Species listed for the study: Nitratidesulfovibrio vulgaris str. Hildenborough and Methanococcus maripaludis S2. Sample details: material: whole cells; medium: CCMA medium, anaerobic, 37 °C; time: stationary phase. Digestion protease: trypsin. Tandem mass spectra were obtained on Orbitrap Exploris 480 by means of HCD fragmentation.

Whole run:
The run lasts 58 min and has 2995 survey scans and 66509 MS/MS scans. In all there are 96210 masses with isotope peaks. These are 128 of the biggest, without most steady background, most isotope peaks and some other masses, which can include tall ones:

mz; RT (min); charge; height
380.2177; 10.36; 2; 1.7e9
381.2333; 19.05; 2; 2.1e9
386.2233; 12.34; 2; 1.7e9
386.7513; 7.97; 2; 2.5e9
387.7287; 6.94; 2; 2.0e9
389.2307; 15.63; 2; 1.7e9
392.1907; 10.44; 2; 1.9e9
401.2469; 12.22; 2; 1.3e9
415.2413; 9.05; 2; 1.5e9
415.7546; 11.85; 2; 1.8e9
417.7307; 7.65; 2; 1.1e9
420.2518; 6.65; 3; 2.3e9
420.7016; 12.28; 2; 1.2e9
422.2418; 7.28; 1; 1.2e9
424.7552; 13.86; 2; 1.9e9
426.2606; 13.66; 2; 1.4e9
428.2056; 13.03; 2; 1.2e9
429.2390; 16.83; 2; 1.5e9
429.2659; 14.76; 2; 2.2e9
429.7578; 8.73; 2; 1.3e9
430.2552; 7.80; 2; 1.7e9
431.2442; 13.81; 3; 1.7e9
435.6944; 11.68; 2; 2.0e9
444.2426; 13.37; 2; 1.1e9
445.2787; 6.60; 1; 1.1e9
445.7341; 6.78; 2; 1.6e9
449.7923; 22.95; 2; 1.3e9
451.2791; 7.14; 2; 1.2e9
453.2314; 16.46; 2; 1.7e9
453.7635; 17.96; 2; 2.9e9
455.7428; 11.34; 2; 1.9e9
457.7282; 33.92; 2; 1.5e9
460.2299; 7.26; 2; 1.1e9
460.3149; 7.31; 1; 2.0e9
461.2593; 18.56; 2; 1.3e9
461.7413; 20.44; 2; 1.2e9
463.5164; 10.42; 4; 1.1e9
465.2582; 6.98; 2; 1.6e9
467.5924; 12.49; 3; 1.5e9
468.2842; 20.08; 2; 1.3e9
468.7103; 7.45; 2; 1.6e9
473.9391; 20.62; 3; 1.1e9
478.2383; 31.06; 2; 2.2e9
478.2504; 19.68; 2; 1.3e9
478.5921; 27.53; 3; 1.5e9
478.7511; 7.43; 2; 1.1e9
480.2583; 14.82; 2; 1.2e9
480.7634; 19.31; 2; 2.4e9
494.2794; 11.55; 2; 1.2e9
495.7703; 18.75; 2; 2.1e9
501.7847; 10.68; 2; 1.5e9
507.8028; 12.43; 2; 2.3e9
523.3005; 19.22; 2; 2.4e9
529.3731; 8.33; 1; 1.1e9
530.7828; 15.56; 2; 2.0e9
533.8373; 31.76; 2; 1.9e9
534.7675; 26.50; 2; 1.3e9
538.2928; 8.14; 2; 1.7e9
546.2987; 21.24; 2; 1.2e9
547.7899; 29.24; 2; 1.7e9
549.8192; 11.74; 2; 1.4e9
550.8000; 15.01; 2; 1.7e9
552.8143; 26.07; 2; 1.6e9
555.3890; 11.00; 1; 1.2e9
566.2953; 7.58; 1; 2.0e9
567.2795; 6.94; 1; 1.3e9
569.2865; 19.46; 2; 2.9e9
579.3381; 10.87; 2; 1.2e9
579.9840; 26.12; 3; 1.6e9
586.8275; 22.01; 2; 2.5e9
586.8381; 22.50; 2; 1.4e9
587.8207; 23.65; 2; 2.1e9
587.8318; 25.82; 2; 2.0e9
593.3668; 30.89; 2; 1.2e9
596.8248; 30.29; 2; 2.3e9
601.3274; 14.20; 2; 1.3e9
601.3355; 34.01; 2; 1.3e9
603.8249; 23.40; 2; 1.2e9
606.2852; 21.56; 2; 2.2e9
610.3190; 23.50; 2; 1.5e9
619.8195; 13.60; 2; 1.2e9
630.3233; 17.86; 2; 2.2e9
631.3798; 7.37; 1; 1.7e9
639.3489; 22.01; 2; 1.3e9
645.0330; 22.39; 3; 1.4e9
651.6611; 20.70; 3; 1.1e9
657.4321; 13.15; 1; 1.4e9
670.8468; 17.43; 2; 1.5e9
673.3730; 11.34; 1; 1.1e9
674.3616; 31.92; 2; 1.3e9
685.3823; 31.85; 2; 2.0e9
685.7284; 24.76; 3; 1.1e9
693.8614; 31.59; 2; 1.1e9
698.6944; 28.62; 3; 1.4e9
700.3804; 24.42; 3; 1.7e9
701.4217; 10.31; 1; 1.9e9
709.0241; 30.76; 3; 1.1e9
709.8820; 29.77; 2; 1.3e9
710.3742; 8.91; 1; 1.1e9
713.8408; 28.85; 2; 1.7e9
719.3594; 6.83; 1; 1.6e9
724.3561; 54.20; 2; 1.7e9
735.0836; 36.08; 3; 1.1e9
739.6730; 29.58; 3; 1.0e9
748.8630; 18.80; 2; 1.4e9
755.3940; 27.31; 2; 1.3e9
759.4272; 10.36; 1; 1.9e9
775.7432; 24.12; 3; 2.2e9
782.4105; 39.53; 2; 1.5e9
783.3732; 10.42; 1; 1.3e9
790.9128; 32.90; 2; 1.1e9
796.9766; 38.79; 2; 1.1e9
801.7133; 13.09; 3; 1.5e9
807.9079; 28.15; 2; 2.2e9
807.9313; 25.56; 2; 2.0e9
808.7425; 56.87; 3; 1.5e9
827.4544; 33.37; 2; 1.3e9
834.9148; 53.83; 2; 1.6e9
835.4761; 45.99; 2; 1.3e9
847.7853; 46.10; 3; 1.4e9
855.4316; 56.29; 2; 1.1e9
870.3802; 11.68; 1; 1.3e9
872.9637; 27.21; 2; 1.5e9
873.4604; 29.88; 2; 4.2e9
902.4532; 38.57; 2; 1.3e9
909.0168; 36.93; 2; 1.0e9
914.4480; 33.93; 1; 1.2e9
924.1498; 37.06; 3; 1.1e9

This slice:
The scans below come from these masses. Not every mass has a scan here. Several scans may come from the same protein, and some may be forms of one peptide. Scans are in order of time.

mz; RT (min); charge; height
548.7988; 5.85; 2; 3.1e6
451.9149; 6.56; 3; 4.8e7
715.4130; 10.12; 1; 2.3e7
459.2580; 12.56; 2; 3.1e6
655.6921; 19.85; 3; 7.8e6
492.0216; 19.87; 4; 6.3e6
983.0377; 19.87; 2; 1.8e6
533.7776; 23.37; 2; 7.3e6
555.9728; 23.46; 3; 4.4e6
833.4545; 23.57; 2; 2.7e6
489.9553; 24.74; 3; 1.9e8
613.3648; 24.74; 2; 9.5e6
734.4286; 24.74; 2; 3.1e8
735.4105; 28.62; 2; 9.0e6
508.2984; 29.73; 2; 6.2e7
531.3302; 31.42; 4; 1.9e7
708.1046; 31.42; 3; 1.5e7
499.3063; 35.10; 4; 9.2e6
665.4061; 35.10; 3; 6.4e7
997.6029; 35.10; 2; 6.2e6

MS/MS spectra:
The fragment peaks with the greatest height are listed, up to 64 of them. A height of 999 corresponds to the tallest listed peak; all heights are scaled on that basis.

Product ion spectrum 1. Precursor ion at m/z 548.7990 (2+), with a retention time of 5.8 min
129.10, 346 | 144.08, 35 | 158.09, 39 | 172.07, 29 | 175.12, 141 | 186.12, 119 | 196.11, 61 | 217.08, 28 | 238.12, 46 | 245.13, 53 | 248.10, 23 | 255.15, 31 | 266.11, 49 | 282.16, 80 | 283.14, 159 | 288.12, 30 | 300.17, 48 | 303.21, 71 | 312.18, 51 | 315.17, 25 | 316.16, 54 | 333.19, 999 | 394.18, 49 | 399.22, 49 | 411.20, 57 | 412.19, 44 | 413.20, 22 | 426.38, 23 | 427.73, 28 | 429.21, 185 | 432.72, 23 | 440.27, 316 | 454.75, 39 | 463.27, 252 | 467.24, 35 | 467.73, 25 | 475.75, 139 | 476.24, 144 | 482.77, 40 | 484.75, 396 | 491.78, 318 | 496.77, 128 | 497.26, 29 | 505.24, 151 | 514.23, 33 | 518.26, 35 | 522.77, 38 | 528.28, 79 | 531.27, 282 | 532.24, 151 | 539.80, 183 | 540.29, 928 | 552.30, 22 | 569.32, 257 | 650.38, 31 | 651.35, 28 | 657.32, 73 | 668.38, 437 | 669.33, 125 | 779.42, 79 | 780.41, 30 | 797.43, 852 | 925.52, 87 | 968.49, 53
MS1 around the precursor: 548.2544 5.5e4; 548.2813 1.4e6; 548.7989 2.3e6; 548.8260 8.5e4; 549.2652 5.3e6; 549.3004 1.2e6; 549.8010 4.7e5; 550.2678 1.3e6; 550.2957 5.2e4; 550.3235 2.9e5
Peak identities:
303.21 → y2
440.27 → y3
569.32 → y4
668.38 → y5
797.43 → y6
399.22 → y6++
925.52 → y7
463.27 → y7++
491.78 → y8++
172.07 → b2
300.17 → b3
429.21 → b4
528.28 → b5
657.32 → b6
475.75 → b8++
129.10 → y1-H2O
650.38 → y5-H2O
779.42 → y6-H2O
482.77 → y8-H2O++
282.16 → b3-H2O
283.14 → b3-NH3
411.20 → b4-H2O
412.19 → b4-NH3
467.24 → b8-NH3++
144.08 → a2
539.80 → p-H2O++
540.29 → p-NH3++
186.12 → int. GK
Peptide call: NGKEVEHRK
Confidence: very strong, 99%
Protein: Coenzyme F420 hydrogenase subunit beta (fruB, Q6LXG6, Methanococcus maripaludis)

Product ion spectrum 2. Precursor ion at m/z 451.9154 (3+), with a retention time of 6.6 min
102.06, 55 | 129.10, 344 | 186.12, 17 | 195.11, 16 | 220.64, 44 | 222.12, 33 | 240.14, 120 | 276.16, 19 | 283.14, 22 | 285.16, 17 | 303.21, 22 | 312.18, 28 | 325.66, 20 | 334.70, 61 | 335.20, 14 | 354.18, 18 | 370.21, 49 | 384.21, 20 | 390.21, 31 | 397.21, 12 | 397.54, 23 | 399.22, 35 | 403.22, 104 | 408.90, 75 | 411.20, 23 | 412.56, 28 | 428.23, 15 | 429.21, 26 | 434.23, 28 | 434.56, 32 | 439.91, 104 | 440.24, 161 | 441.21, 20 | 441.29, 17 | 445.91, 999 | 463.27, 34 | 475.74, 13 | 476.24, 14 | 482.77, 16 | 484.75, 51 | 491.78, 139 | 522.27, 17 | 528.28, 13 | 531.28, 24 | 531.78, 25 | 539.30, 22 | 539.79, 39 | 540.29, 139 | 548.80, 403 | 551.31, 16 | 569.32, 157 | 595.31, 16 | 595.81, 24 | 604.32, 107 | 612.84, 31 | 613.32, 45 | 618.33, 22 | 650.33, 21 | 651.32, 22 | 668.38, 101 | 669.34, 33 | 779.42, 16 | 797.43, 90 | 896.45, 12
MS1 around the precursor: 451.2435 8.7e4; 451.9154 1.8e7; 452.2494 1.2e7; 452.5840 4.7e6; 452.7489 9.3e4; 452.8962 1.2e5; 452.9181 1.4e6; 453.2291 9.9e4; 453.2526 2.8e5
Compared with scan 1, this peptide measures about 257.14 Da heavier. Shared peaks include scan 1's y2, y4, y5, y6, y6++, y7++ and y8++. Moved by the same mass, divided by the ion's charge: that scan's b2 to 429.21 (b4 here), b8++ to 604.32 (b10++ here).
Peak identities:
303.21 → y2
220.64 → y3++
569.32 → y4
285.16 → y4++
668.38 → y5
797.43 → y6
399.22 → y6++
463.27 → y7++
491.78 → y8++
548.80 → y9++
612.84 → y10++
408.90 → y10+++
429.21 → b4
604.32 → b10++
129.10 → y1-H2O
551.31 → y4-H2O
276.16 → y4-H2O++
779.42 → y6-H2O
390.21 → y6-H2O++
482.77 → y8-H2O++
539.79 → y9-H2O++
240.14 → b2-H2O
354.18 → b3-H2O
411.20 → b4-H2O
539.30 → b5-H2O
384.21 → b7-H2O++
896.45 → b8-H2O
595.31 → b10-H2O++
595.81 → b10-NH3++
102.06 → a1
445.91 → p-H2O+++
186.12 → int. GK
Peptide call: EKNGKEVEHRK
Confidence: very strong, 99%
Protein: Coenzyme F420 hydrogenase subunit beta (fruB, Q6LXG6, Methanococcus maripaludis)

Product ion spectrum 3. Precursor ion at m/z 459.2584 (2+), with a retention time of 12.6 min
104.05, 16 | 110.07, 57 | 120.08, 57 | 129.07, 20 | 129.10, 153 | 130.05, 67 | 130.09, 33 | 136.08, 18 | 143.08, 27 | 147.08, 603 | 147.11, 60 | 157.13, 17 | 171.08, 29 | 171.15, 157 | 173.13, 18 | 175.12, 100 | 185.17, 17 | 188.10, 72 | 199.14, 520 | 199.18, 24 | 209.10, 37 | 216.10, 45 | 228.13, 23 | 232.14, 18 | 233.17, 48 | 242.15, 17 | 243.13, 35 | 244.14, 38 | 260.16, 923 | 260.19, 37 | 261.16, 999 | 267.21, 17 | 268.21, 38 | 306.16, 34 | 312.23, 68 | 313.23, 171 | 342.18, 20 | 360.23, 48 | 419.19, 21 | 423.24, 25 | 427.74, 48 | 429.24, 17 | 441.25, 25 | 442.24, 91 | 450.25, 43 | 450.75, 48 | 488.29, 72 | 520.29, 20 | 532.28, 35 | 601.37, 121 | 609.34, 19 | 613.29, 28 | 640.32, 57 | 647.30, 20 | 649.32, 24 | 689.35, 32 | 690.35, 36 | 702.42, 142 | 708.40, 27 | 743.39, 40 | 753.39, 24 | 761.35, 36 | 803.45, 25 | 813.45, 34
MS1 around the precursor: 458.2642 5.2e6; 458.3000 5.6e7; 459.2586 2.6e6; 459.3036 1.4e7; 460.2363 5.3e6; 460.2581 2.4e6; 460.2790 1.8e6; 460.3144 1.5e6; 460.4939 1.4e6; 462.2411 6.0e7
Peak identities:
147.11 → y1
488.29 → y4
601.37 → y5
702.42 → y6
216.10 → b2
129.10 → y1-H2O
130.09 → y1-NH3
753.39 → b7-H2O
188.10 → a2
450.25 → p-H2O++
450.75 → p-NH3++
Peptide call: NTTLNNLK
Confidence: strong, 90%
Protein: Probable cobalt-precorrin-6B C(15)-methyltransferase (decarboxylating) (cbiT, P61820, Methanococcus maripaludis)

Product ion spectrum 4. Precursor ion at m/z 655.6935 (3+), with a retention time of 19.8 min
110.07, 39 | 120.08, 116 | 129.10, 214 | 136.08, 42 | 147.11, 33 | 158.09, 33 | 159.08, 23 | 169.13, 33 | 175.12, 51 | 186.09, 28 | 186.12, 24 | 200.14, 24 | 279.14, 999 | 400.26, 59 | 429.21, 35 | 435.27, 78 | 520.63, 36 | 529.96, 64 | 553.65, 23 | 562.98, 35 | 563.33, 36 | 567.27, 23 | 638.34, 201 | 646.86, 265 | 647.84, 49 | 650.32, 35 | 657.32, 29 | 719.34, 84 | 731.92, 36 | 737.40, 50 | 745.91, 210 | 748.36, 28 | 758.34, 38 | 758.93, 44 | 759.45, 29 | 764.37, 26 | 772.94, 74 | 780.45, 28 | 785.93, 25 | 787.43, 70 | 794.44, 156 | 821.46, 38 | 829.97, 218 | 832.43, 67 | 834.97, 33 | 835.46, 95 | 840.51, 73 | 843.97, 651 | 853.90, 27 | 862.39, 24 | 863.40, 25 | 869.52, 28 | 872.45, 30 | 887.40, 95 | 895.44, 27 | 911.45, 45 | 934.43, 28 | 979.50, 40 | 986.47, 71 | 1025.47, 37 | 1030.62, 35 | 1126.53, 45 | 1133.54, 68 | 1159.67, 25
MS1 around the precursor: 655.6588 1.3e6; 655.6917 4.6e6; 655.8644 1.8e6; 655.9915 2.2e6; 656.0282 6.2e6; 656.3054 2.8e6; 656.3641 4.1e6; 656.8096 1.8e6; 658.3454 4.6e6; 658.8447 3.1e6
Peak identities:
279.14 → y2
429.21 → b4
657.32 → b6
745.91 → b13++
794.44 → b14++
843.97 → b15++
737.40 → b13-NH3++
785.93 → b14-NH3++
834.97 → b15-H2O++
835.46 → b15-NH3++
186.12 → int. GK
110.07 → imm. H
136.08 → imm. Y
Peptide call: NGKEVEHRKEIGLPVPY
Confidence: strong, 90%
Protein: Coenzyme F420 hydrogenase subunit beta (fruB, Q6LXG6, Methanococcus maripaludis)

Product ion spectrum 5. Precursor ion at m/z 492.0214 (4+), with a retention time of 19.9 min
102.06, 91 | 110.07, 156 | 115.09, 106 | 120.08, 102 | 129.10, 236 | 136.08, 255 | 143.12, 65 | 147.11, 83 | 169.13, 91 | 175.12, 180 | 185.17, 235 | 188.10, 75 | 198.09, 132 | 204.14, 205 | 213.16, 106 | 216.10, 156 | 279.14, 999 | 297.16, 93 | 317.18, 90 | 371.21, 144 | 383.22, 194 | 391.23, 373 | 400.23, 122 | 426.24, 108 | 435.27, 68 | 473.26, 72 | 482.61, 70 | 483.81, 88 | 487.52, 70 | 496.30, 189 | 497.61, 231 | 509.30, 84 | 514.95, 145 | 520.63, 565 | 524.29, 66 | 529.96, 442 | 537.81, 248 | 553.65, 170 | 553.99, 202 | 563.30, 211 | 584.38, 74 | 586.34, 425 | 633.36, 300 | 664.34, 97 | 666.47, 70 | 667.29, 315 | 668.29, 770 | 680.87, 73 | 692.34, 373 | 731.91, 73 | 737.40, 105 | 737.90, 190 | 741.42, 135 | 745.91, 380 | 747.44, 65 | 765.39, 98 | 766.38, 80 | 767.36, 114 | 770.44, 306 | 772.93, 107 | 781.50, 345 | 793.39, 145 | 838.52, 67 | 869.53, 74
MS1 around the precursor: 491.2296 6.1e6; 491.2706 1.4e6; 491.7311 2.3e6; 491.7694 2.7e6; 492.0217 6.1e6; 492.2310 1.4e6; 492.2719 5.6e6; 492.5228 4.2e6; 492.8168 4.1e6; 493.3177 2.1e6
Peak identities:
175.12 → y1
383.22 → y3
496.30 → y4
633.36 → y5
317.18 → y5++
509.30 → y9++
537.81 → y10++
586.34 → y11++
391.23 → y11+++
400.23 → b4
563.30 → b5
692.34 → b6
793.39 → b7
664.34 → a6
765.39 → a7
198.09 → int. GGT-H2O
216.10 → int. GGT
426.24 → int. PGGTL
102.06 → imm. E
110.07 → imm. H
136.08 → imm. Y
Peptide call: SRGVYETPGGTLIHIAHR with an M+1 precursor
Confidence: strong, 90%
Protein: Argininosuccinate synthase (argG, P61522, Nitratidesulfovibrio vulgaris)

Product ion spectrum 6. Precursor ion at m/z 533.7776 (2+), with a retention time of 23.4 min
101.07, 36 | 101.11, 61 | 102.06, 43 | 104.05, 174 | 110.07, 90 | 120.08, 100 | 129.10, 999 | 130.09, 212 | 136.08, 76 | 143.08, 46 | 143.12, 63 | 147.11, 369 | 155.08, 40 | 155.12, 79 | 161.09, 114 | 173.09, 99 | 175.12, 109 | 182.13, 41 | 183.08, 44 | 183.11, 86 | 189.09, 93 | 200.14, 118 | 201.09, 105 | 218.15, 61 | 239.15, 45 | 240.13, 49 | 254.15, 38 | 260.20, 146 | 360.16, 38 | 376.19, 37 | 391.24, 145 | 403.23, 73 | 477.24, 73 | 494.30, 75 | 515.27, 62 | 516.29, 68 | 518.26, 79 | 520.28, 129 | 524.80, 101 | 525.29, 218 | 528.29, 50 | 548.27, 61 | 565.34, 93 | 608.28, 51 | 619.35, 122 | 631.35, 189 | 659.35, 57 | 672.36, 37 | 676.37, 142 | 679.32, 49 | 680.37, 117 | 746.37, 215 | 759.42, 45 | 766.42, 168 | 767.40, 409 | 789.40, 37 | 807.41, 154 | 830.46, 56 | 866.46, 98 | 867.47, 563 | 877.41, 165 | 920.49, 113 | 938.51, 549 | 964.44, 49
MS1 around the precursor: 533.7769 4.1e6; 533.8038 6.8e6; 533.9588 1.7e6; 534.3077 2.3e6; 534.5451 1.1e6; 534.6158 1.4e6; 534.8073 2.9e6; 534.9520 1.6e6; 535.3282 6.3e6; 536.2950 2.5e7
Peak identities:
147.11 → y1
260.20 → y2
494.30 → y4
565.34 → y5
680.37 → y6
767.40 → y7
866.46 → y8
201.09 → b2
129.10 → y1-H2O
130.09 → y1-NH3
183.08 → b2-H2O
102.06 → a1
173.09 → a2
101.11 → imm. K
120.08 → imm. F
Peptide call: EAVSDASFLK
Confidence: very strong, 99%
Protein: Indolepyruvate oxidoreductase subunit IorA (iorA2, Q6LZB6, Methanococcus maripaludis)
Further peaks fit a co-eluting peptide: KATFVEMLK [z=2] - b2 200.14, y3 391.24, y4 520.28, y5 619.35, b6 676.37, y6 766.42, b7 807.41, y7 867.47, b8 920.49, y8 938.51

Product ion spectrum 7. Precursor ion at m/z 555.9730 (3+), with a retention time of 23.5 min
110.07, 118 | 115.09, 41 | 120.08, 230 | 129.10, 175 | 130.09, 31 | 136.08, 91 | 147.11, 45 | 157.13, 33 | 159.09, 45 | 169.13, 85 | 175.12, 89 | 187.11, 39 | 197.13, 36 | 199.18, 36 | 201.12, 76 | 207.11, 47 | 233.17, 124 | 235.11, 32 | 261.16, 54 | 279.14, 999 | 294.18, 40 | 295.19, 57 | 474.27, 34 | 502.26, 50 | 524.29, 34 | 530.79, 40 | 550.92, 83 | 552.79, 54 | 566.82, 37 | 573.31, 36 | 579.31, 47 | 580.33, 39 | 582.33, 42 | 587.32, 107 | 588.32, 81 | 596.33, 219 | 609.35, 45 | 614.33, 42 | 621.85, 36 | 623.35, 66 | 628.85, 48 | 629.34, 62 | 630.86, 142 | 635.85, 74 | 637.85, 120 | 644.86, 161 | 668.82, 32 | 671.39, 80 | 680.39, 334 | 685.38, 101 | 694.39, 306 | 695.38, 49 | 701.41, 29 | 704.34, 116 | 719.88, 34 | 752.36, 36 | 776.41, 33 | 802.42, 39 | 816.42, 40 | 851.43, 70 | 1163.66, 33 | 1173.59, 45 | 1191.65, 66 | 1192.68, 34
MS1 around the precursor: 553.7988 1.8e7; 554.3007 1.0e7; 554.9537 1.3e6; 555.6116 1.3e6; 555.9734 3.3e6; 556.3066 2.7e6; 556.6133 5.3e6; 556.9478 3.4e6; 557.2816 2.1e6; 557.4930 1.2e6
Compared with scan 4, the neutral mass is about 299.16 Da lighter. Shared peaks include scan 4's y2. Shifted by that mass, divided by the ion's charge: that scan's b13++ to 596.33 (b10++ here), b14++ to 644.86 (b11++ here), b15++ to 694.39 (b12++ here).
Peak identities:
279.14 → y2
1191.65 → b10
596.33 → b10++
644.86 → b11++
694.39 → b12++
587.32 → b10-H2O++
635.85 → b11-H2O++
685.38 → b12-H2O++
201.12 → a2
1163.66 → a10
169.13 → int. PV-CO
197.13 → int. PV
294.18 → int. PVP
110.07 → imm. H
136.08 → imm. Y
Peptide call: EVEHRKEIGLPVPY
Confidence: weak, 60%
Protein: Coenzyme F420 hydrogenase subunit beta (fruB, Q6LXG6, Methanococcus maripaludis), if the peptide is right

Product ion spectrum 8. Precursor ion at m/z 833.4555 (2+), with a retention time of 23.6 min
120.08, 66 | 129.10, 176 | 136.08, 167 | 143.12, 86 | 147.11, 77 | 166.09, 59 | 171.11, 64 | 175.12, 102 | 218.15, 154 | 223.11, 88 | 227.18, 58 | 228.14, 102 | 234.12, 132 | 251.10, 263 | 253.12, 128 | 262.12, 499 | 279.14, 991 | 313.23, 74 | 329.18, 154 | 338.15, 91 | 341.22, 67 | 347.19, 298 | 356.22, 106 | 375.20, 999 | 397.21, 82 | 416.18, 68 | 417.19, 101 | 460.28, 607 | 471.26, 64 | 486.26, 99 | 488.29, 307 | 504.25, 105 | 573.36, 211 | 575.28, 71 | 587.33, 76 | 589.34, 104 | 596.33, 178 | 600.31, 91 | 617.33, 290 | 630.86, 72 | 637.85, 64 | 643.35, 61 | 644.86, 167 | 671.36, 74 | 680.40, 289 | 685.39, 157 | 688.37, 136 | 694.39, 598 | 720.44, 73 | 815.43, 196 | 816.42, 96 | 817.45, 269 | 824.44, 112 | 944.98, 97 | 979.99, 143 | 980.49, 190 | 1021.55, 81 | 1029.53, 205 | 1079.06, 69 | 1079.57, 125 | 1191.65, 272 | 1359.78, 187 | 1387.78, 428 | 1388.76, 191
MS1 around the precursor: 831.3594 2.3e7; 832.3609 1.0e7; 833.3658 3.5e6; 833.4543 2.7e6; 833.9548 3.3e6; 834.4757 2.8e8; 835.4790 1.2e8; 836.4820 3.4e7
Against scan 4, this peptide measures about 299.16 Da lighter. Recurring here: scan 4's y2. Shifted by that mass, divided by the ion's charge: scan 4's b13++ to 596.33 (b10++ here), b14++ to 644.86 (b11++ here), b15++ to 694.39 (b12++ here).
Peak identities:
279.14 → y2
1021.55 → b8
1191.65 → b10
596.33 → b10++
644.86 → b11++
1387.78 → b12
694.39 → b12++
587.33 → b10-H2O++
685.39 → b12-H2O++
1359.78 → a12
136.08 → imm. Y
Peptide call: EVEHRKEIGLPVPY
Confidence: strong, 90%
Protein: Coenzyme F420 hydrogenase subunit beta (fruB, Q6LXG6, Methanococcus maripaludis)

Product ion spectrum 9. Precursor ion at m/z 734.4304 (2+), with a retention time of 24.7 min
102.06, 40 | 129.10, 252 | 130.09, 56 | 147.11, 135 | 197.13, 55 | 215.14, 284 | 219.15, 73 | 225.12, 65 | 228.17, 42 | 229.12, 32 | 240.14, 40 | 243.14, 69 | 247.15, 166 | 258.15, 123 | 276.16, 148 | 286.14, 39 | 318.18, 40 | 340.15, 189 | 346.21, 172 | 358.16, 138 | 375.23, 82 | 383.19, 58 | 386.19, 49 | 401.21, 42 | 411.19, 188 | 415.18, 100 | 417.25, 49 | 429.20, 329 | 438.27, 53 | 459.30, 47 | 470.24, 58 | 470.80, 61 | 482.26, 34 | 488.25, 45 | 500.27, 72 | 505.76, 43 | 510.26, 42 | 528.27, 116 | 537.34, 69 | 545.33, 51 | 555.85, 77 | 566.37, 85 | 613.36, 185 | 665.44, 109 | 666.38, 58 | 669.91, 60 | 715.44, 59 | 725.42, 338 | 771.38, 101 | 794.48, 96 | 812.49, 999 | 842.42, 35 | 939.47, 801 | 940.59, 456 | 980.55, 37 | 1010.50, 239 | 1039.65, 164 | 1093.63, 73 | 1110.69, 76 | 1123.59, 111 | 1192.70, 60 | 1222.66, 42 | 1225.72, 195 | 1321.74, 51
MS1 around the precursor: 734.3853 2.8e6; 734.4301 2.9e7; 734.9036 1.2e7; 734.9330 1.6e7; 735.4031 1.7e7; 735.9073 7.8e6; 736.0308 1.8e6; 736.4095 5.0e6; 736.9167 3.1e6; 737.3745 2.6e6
Peak identities:
147.11 → y1
276.16 → y2
375.23 → y3
545.33 → y5
715.44 → y7
812.49 → y8
940.59 → y9
470.80 → y9++
1039.65 → y10
1110.69 → y11
555.85 → y11++
1225.72 → y12
613.36 → y12++
669.91 → y13++
243.14 → b2
358.16 → b3
429.20 → b4
528.27 → b5
980.55 → b10
1093.63 → b11
1192.70 → b12
1321.74 → b13
129.10 → y1-H2O
130.09 → y1-NH3
258.15 → y2-H2O
794.48 → y8-H2O
225.12 → b2-H2O
340.15 → b3-H2O
411.19 → b4-H2O
510.26 → b5-H2O
482.26 → b10-NH3++
102.06 → a1
215.14 → a2
401.21 → a4
500.27 → a5
725.42 → p-H2O++
228.17 → int. VK
229.12 → int. ID
286.14 → int. DAV
438.27 → int. PGLGL
537.34 → int. PGLGLV
Peptide call: EIDAVKPGLGLVEK
Confidence: very strong, 99%
Protein: Coenzyme F420 hydrogenase subunit beta (fruB, Q6LXG6, Methanococcus maripaludis)
Further peaks fit a co-eluting peptide: FVVIAPAPADQQGR [z=2] - b2 247.15, b3 346.21, b4 459.30, y7 771.38, y8 842.42, y9 939.47, y10 1010.50, y11 1123.59, y12 1222.66

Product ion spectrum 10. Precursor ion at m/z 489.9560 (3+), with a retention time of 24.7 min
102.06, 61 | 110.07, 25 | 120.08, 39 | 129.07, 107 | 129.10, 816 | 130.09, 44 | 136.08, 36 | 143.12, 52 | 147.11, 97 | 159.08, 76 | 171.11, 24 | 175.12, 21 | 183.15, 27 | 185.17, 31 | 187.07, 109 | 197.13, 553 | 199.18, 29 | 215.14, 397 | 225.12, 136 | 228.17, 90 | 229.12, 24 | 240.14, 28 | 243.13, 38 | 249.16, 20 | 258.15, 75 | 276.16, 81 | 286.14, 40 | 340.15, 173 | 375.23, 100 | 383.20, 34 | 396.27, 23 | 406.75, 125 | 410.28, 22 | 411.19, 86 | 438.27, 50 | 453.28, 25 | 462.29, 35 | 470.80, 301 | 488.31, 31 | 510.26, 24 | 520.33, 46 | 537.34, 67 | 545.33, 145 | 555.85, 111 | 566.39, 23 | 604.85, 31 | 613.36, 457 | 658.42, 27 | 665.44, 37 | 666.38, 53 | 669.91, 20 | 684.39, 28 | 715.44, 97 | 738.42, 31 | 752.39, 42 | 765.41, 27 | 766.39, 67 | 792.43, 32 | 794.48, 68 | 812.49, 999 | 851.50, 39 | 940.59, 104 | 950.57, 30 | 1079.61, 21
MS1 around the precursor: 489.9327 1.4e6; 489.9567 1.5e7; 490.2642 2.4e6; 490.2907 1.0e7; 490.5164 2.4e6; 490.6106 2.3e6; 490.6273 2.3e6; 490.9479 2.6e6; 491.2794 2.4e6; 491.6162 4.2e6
The same neutral mass as scan 9, at another charge and at about the same time. Recurring here: that scan's y5, y7, y8, y9, y9++, y11++, y12++ and y13++.
Peak identities:
147.11 → y1
276.16 → y2
375.23 → y3
488.31 → y4
545.33 → y5
658.42 → y6
715.44 → y7
812.49 → y8
406.75 → y8++
940.59 → y9
470.80 → y9++
520.33 → y10++
555.85 → y11++
613.36 → y12++
669.91 → y13++
243.13 → b2
129.10 → y1-H2O
130.09 → y1-NH3
258.15 → y2-H2O
794.48 → y8-H2O
462.29 → y9-NH3++
604.85 → y12-NH3++
225.12 → b2-H2O
340.15 → b3-H2O
411.19 → b4-H2O
510.26 → b5-H2O
792.43 → b8-H2O
102.06 → a1
215.14 → a2
143.12 → int. AV-CO
159.08 → int. DA-CO
171.11 → int. AV
187.07 → int. DA
228.17 → int. VK
229.12 → int. ID
286.14 → int. DAV
396.27 → int. AVKP
438.27 → int. PGLGL
537.34 → int. PGLGLV
Peptide call: EIDAVKPGLGLVEK
Confidence: very strong, 99%
Protein: Coenzyme F420 hydrogenase subunit beta (fruB, Q6LXG6, Methanococcus maripaludis)

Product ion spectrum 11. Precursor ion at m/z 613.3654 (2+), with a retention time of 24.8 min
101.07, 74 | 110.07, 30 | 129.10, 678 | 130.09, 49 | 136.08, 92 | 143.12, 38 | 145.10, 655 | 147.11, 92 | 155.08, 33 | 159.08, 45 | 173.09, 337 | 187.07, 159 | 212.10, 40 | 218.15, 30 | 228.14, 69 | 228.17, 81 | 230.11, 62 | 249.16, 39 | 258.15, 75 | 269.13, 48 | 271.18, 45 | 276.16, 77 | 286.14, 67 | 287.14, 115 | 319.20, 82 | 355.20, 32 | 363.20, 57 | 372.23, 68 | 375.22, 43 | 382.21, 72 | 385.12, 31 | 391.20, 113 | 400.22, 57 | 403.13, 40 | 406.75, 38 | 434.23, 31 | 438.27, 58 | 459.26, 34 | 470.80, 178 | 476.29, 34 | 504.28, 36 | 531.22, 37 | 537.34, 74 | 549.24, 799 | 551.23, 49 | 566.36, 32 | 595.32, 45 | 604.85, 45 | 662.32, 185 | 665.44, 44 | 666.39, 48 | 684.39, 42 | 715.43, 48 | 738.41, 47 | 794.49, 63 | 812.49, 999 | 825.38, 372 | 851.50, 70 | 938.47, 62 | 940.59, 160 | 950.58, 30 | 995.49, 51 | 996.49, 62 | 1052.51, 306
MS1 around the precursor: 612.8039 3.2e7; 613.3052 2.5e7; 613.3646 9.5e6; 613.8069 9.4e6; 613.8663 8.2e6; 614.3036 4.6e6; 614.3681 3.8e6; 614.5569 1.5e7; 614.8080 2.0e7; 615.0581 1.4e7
Against scan 10, the neutral mass is about 242.13 Da lighter. The two peak together, so the shorter may have broken off the longer in the ion source. Recurring here: scan 10's y1, y2, y3, y7, y8, y8++, y9 and y9++.
Peak identities:
147.11 → y1
276.16 → y2
375.22 → y3
715.43 → y7
812.49 → y8
406.75 → y8++
940.59 → y9
470.80 → y9++
187.07 → b2
286.14 → b3
738.41 → b8
851.50 → b9
950.58 → b10
129.10 → y1-H2O
130.09 → y1-NH3
794.49 → y8-H2O
159.08 → a2
258.15 → a3
604.85 → p-NH3++
228.14 → int. GLG
438.27 → int. PGLGL
537.34 → int. PGLGLV
Peptide call: DAVKPGLGLVEK
Confidence: very strong, 99%
Protein: Coenzyme F420 hydrogenase subunit beta (fruB, Q6LXG6, Methanococcus maripaludis)

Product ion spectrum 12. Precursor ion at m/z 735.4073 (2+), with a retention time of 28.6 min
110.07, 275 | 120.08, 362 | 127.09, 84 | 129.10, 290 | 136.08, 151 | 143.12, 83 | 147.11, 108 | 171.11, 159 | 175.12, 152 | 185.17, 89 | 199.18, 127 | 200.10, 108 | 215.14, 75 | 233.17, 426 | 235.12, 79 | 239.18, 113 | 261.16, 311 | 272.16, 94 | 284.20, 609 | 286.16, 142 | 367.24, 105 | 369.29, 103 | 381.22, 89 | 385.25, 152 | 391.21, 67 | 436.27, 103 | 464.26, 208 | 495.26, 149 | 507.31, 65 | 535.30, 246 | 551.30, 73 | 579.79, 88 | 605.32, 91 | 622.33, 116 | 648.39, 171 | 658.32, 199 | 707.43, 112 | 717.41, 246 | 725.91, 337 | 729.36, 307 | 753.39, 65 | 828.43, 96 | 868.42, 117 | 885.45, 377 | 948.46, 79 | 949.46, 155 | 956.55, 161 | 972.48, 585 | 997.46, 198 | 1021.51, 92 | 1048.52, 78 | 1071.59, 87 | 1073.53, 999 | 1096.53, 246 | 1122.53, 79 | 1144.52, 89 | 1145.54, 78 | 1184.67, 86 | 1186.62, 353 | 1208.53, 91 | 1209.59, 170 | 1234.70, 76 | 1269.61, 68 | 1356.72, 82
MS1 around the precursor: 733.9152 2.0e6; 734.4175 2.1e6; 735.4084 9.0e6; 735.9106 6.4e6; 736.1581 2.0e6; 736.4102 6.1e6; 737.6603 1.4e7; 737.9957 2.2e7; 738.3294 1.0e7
Peak identities:
147.11 → y1
381.22 → y3
495.26 → y4
658.32 → y5
729.36 → y6
828.43 → y7
885.45 → y8
972.48 → y9
1073.53 → y10
1186.62 → y11
1356.72 → y13
171.11 → b2
284.20 → b3
129.10 → y1-H2O
868.42 → y8-NH3
1071.59 → b11-H2O
143.12 → a2
215.14 → int. IT
385.25 → int. GIIT
136.08 → imm. Y
Peptide call: IGIITSGVAYNYAK
Confidence: very strong, 99%
Protein: Indolepyruvate oxidoreductase subunit IorA (iorA2, Q6LZB6, Methanococcus maripaludis)

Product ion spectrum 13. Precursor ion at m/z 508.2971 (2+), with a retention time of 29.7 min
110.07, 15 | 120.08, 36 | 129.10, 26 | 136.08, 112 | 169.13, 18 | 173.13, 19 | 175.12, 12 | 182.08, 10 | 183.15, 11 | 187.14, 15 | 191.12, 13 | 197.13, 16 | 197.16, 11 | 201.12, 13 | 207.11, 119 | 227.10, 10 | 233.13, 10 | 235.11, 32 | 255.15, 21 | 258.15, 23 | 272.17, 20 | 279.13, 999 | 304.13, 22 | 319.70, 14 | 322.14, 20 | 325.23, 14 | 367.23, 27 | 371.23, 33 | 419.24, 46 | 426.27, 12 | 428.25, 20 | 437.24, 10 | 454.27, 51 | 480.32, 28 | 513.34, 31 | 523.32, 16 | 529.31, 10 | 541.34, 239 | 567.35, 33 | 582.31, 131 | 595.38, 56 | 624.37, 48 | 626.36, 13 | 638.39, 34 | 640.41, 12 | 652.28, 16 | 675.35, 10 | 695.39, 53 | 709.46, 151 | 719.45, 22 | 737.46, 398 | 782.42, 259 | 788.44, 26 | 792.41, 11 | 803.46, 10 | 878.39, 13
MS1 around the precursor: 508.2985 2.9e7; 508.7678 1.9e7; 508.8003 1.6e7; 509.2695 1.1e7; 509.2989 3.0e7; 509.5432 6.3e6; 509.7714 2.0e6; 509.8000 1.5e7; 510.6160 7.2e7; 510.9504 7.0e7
Compared with scan 8, this peptide measures about 650.32 Da lighter. The peaks in common include that scan's y2. Shifted by that mass, divided by the ion's charge: that scan's b8 to 371.23 (b3 here), b10 to 541.34 (b5 here), b11++ to 319.70 (b6++ here), b12 to 737.46 (b7 here).
Peak identities:
182.08 → y1
279.13 → y2
258.15 → b2
371.23 → b3
428.25 → b4
541.34 → b5
638.39 → b6
319.70 → b6++
737.46 → b7
523.32 → b5-H2O
719.45 → b7-H2O
513.34 → a5
709.46 → a7
169.13 → int. PV-CO
197.13 → int. PV
367.23 → int. GLPV
136.08 → imm. Y
Peptide call: KEIGLPVPY
Confidence: moderate, 75%
Alternatives: KELGLPVPY (very weak, 25%)
Protein: Coenzyme F420 hydrogenase subunit beta (fruB, Q6LXG6, Methanococcus maripaludis)
Further peaks fit a co-eluting peptide: AYSLYFPR [z=2] - y1 175.12, b2 235.11, y2 272.17, b3 322.14, y3 419.24, y4 582.31, y5 695.39, y6 782.42

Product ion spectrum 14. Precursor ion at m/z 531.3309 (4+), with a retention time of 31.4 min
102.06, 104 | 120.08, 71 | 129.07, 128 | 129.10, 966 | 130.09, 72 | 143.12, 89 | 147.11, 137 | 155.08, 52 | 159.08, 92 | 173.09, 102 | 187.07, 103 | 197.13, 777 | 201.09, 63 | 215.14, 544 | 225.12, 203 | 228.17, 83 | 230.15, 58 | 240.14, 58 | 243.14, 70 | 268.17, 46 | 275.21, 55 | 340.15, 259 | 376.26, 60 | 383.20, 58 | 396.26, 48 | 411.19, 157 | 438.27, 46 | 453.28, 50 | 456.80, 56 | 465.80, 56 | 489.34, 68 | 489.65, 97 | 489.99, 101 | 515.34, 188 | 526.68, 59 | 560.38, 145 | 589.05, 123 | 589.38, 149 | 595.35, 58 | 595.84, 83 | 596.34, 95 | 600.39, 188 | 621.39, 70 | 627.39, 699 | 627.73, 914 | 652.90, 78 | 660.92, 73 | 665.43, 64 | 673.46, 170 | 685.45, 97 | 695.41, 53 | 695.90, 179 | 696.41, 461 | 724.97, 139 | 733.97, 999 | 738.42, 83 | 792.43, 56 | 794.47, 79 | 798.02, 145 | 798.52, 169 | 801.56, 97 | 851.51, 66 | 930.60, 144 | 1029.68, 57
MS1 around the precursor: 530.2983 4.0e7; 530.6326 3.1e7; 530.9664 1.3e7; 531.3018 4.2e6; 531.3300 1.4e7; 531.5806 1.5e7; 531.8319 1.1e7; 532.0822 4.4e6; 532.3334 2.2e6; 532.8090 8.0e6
Against scan 9, the neutral mass is about 654.45 Da heavier. Recurring here: that scan's b2 and y1. Moved by the same mass, divided by the ion's charge: that scan's y2 to 930.60 (y8 here), y3 to 1029.68 (y9 here), y9++ to 798.02 (y15++ here).
Peak identities:
147.11 → y1
275.21 → y2
376.26 → y3
489.34 → y4
560.38 → y5
673.46 → y6
801.56 → y7
930.60 → y8
465.80 → y8++
1029.68 → y9
515.34 → y9++
600.39 → y11++
685.45 → y13++
733.97 → y14++
489.65 → y14+++
798.02 → y15++
589.05 → y17+++
627.39 → y18+++
243.14 → b2
129.10 → y1-H2O
130.09 → y1-NH3
456.80 → y8-H2O++
724.97 → y14-H2O++
225.12 → b2-H2O
340.15 → b3-H2O
411.19 → b4-H2O
792.43 → b8-H2O
102.06 → a1
215.14 → a2
155.08 → int. PG
159.08 → int. DA-CO
187.07 → int. DA
228.17 → int. VK
230.15 → int. TK
268.17 → int. PGL
396.26 → int. AVKP
438.27 → int. PGLGL
489.99 → y14+++ 13C
589.38 → y17+++ 13C
627.73 → y18+++ 13C
798.52 → y15++ 13C
Peptide call: EIDAVKPGLGLVEKLALTKK
Confidence: very strong, 99%
Protein: Coenzyme F420 hydrogenase subunit beta (fruB, Q6LXG6, Methanococcus maripaludis)

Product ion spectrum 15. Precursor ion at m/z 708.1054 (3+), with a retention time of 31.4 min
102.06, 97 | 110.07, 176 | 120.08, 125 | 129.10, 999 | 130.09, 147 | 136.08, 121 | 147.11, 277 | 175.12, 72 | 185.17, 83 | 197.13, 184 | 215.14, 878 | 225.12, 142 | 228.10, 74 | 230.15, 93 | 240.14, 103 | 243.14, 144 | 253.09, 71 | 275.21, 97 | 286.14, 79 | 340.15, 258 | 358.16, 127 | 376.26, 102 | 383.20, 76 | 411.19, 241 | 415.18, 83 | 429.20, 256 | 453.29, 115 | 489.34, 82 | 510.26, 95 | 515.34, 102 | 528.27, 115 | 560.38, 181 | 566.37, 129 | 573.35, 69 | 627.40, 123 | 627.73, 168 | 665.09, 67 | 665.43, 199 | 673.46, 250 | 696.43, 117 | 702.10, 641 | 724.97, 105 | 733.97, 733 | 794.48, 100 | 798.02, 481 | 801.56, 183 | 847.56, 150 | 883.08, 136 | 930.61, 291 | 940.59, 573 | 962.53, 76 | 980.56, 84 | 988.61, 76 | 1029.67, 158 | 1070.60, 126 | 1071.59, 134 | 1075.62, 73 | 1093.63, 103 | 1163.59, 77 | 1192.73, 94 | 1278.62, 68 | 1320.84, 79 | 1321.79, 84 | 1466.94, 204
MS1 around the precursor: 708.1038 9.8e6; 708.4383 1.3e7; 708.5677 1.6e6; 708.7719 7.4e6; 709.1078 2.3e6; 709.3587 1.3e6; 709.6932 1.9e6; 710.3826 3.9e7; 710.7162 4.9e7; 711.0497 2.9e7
Same neutral mass as scan 14, at another charge and at about the same time. Shared peaks include that scan's y6, y7, y8, y9, y9++, y14++, y15++ and y18+++.
Peak identities:
147.11 → y1
275.21 → y2
376.26 → y3
489.34 → y4
560.38 → y5
673.46 → y6
801.56 → y7
930.61 → y8
1029.67 → y9
515.34 → y9++
1466.94 → y14
733.97 → y14++
798.02 → y15++
847.56 → y16++
883.08 → y17++
940.59 → y18++
627.40 → y18+++
665.09 → y19+++
243.14 → b2
358.16 → b3
429.20 → b4
528.27 → b5
980.56 → b10
1093.63 → b11
129.10 → y1-H2O
130.09 → y1-NH3
724.97 → y14-H2O++
225.12 → b2-H2O
340.15 → b3-H2O
411.19 → b4-H2O
510.26 → b5-H2O
962.53 → b10-H2O
1075.62 → b11-H2O
102.06 → a1
215.14 → a2
702.10 → p-H2O+++
230.15 → int. TK
286.14 → int. DAV
627.73 → y18+++ 13C
Peptide call: EIDAVKPGLGLVEKLALTKK
Confidence: very strong, 99%
Protein: Coenzyme F420 hydrogenase subunit beta (fruB, Q6LXG6, Methanococcus maripaludis)

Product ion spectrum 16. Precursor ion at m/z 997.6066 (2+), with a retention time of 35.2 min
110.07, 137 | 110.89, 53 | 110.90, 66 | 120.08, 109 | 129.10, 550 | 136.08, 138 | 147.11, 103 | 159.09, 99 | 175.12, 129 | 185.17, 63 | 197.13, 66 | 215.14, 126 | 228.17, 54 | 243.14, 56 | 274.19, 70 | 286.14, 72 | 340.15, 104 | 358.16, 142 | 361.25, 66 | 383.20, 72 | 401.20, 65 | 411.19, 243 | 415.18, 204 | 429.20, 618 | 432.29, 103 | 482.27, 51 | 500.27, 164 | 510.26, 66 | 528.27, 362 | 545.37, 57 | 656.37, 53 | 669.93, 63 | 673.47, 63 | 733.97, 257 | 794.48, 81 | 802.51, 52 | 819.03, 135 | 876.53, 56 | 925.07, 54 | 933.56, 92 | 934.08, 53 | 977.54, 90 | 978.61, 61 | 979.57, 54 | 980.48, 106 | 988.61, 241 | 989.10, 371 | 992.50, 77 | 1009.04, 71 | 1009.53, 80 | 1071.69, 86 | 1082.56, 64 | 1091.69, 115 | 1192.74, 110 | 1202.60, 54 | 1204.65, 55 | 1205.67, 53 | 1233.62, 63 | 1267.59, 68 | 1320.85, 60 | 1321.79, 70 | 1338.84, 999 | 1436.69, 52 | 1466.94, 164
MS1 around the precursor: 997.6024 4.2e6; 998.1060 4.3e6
Relative to scan 15, the neutral mass is about 128.10 Da lighter. Recurring here: that scan's b2, b3, b4, b5 and y1. Moved by the same mass: scan 15's y4 to 361.25 (y3 here), y5 to 432.29 (y4 here), y6 to 545.37 (y5 here), y7 to 673.47 (y6 here), y8 to 802.51 (y7 here).
Peak identities:
147.11 → y1
361.25 → y3
432.29 → y4
545.37 → y5
673.47 → y6
802.51 → y7
1071.69 → y10
1338.84 → y13
669.93 → y13++
1466.94 → y14
733.97 → y14++
819.03 → y16++
876.53 → y17++
243.14 → b2
358.16 → b3
429.20 → b4
528.27 → b5
656.37 → b6
129.10 → y1-H2O
1320.85 → y13-H2O
340.15 → b3-H2O
411.19 → b4-H2O
510.26 → b5-H2O
482.27 → b10-NH3++
215.14 → a2
401.20 → a4
500.27 → a5
988.61 → p-H2O++
989.10 → p-NH3++
228.17 → int. VK
286.14 → int. DAV
Peptide call: EIDAVKPGLGLVEKLALTK
Confidence: very strong, 99%
Protein: Coenzyme F420 hydrogenase subunit beta (fruB, Q6LXG6, Methanococcus maripaludis)

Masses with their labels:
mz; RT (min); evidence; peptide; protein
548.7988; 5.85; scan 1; NGKEVEHRK; fruB
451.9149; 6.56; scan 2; EKNGKEVEHRK; fruB
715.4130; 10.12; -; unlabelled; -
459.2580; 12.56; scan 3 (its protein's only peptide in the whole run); NTTLNNLK; cbiT (rests on one peptide)
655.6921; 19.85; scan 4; NGKEVEHRKEIGLPVPY; fruB
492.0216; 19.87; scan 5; SRGVYETPGGTLIHIAHR with an M+1 precursor; argG
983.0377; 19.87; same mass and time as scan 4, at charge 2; NGKEVEHRKEIGLPVPY; fruB
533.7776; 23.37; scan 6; EAVSDASFLK; iorA2
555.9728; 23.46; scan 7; EVEHRKEIGLPVPY (uncertain); fruB, if the peptide is right
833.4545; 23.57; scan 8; EVEHRKEIGLPVPY; fruB
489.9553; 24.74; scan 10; EIDAVKPGLGLVEK; fruB
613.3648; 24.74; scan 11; DAVKPGLGLVEK; fruB
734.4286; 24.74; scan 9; EIDAVKPGLGLVEK; fruB
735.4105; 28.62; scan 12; IGIITSGVAYNYAK; iorA2
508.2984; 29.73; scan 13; KEIGLPVPY (I or L uncertain); fruB
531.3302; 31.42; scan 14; EIDAVKPGLGLVEKLALTKK; fruB
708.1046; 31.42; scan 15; EIDAVKPGLGLVEKLALTKK; fruB
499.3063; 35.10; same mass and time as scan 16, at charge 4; EIDAVKPGLGLVEKLALTK; fruB
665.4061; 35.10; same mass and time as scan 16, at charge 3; EIDAVKPGLGLVEKLALTK; fruB
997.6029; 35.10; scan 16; EIDAVKPGLGLVEKLALTK; fruB

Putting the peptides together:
- Scans 1, 2, 4, 8, 9, 10, 11, 13, 14, 15 and 16: 9 peptides of Coenzyme F420 hydrogenase subunit beta (fruB, Q6LXG6, Methanococcus maripaludis). These scans cover residues 244-282 of its 282 residues. Scan 7 may belong here too.
- Scans 6 and 12: 2 peptides of Indolepyruvate oxidoreductase subunit IorA (iorA2, Q6LZB6, Methanococcus maripaludis). These scans cover residues 229-252 of its 578 residues.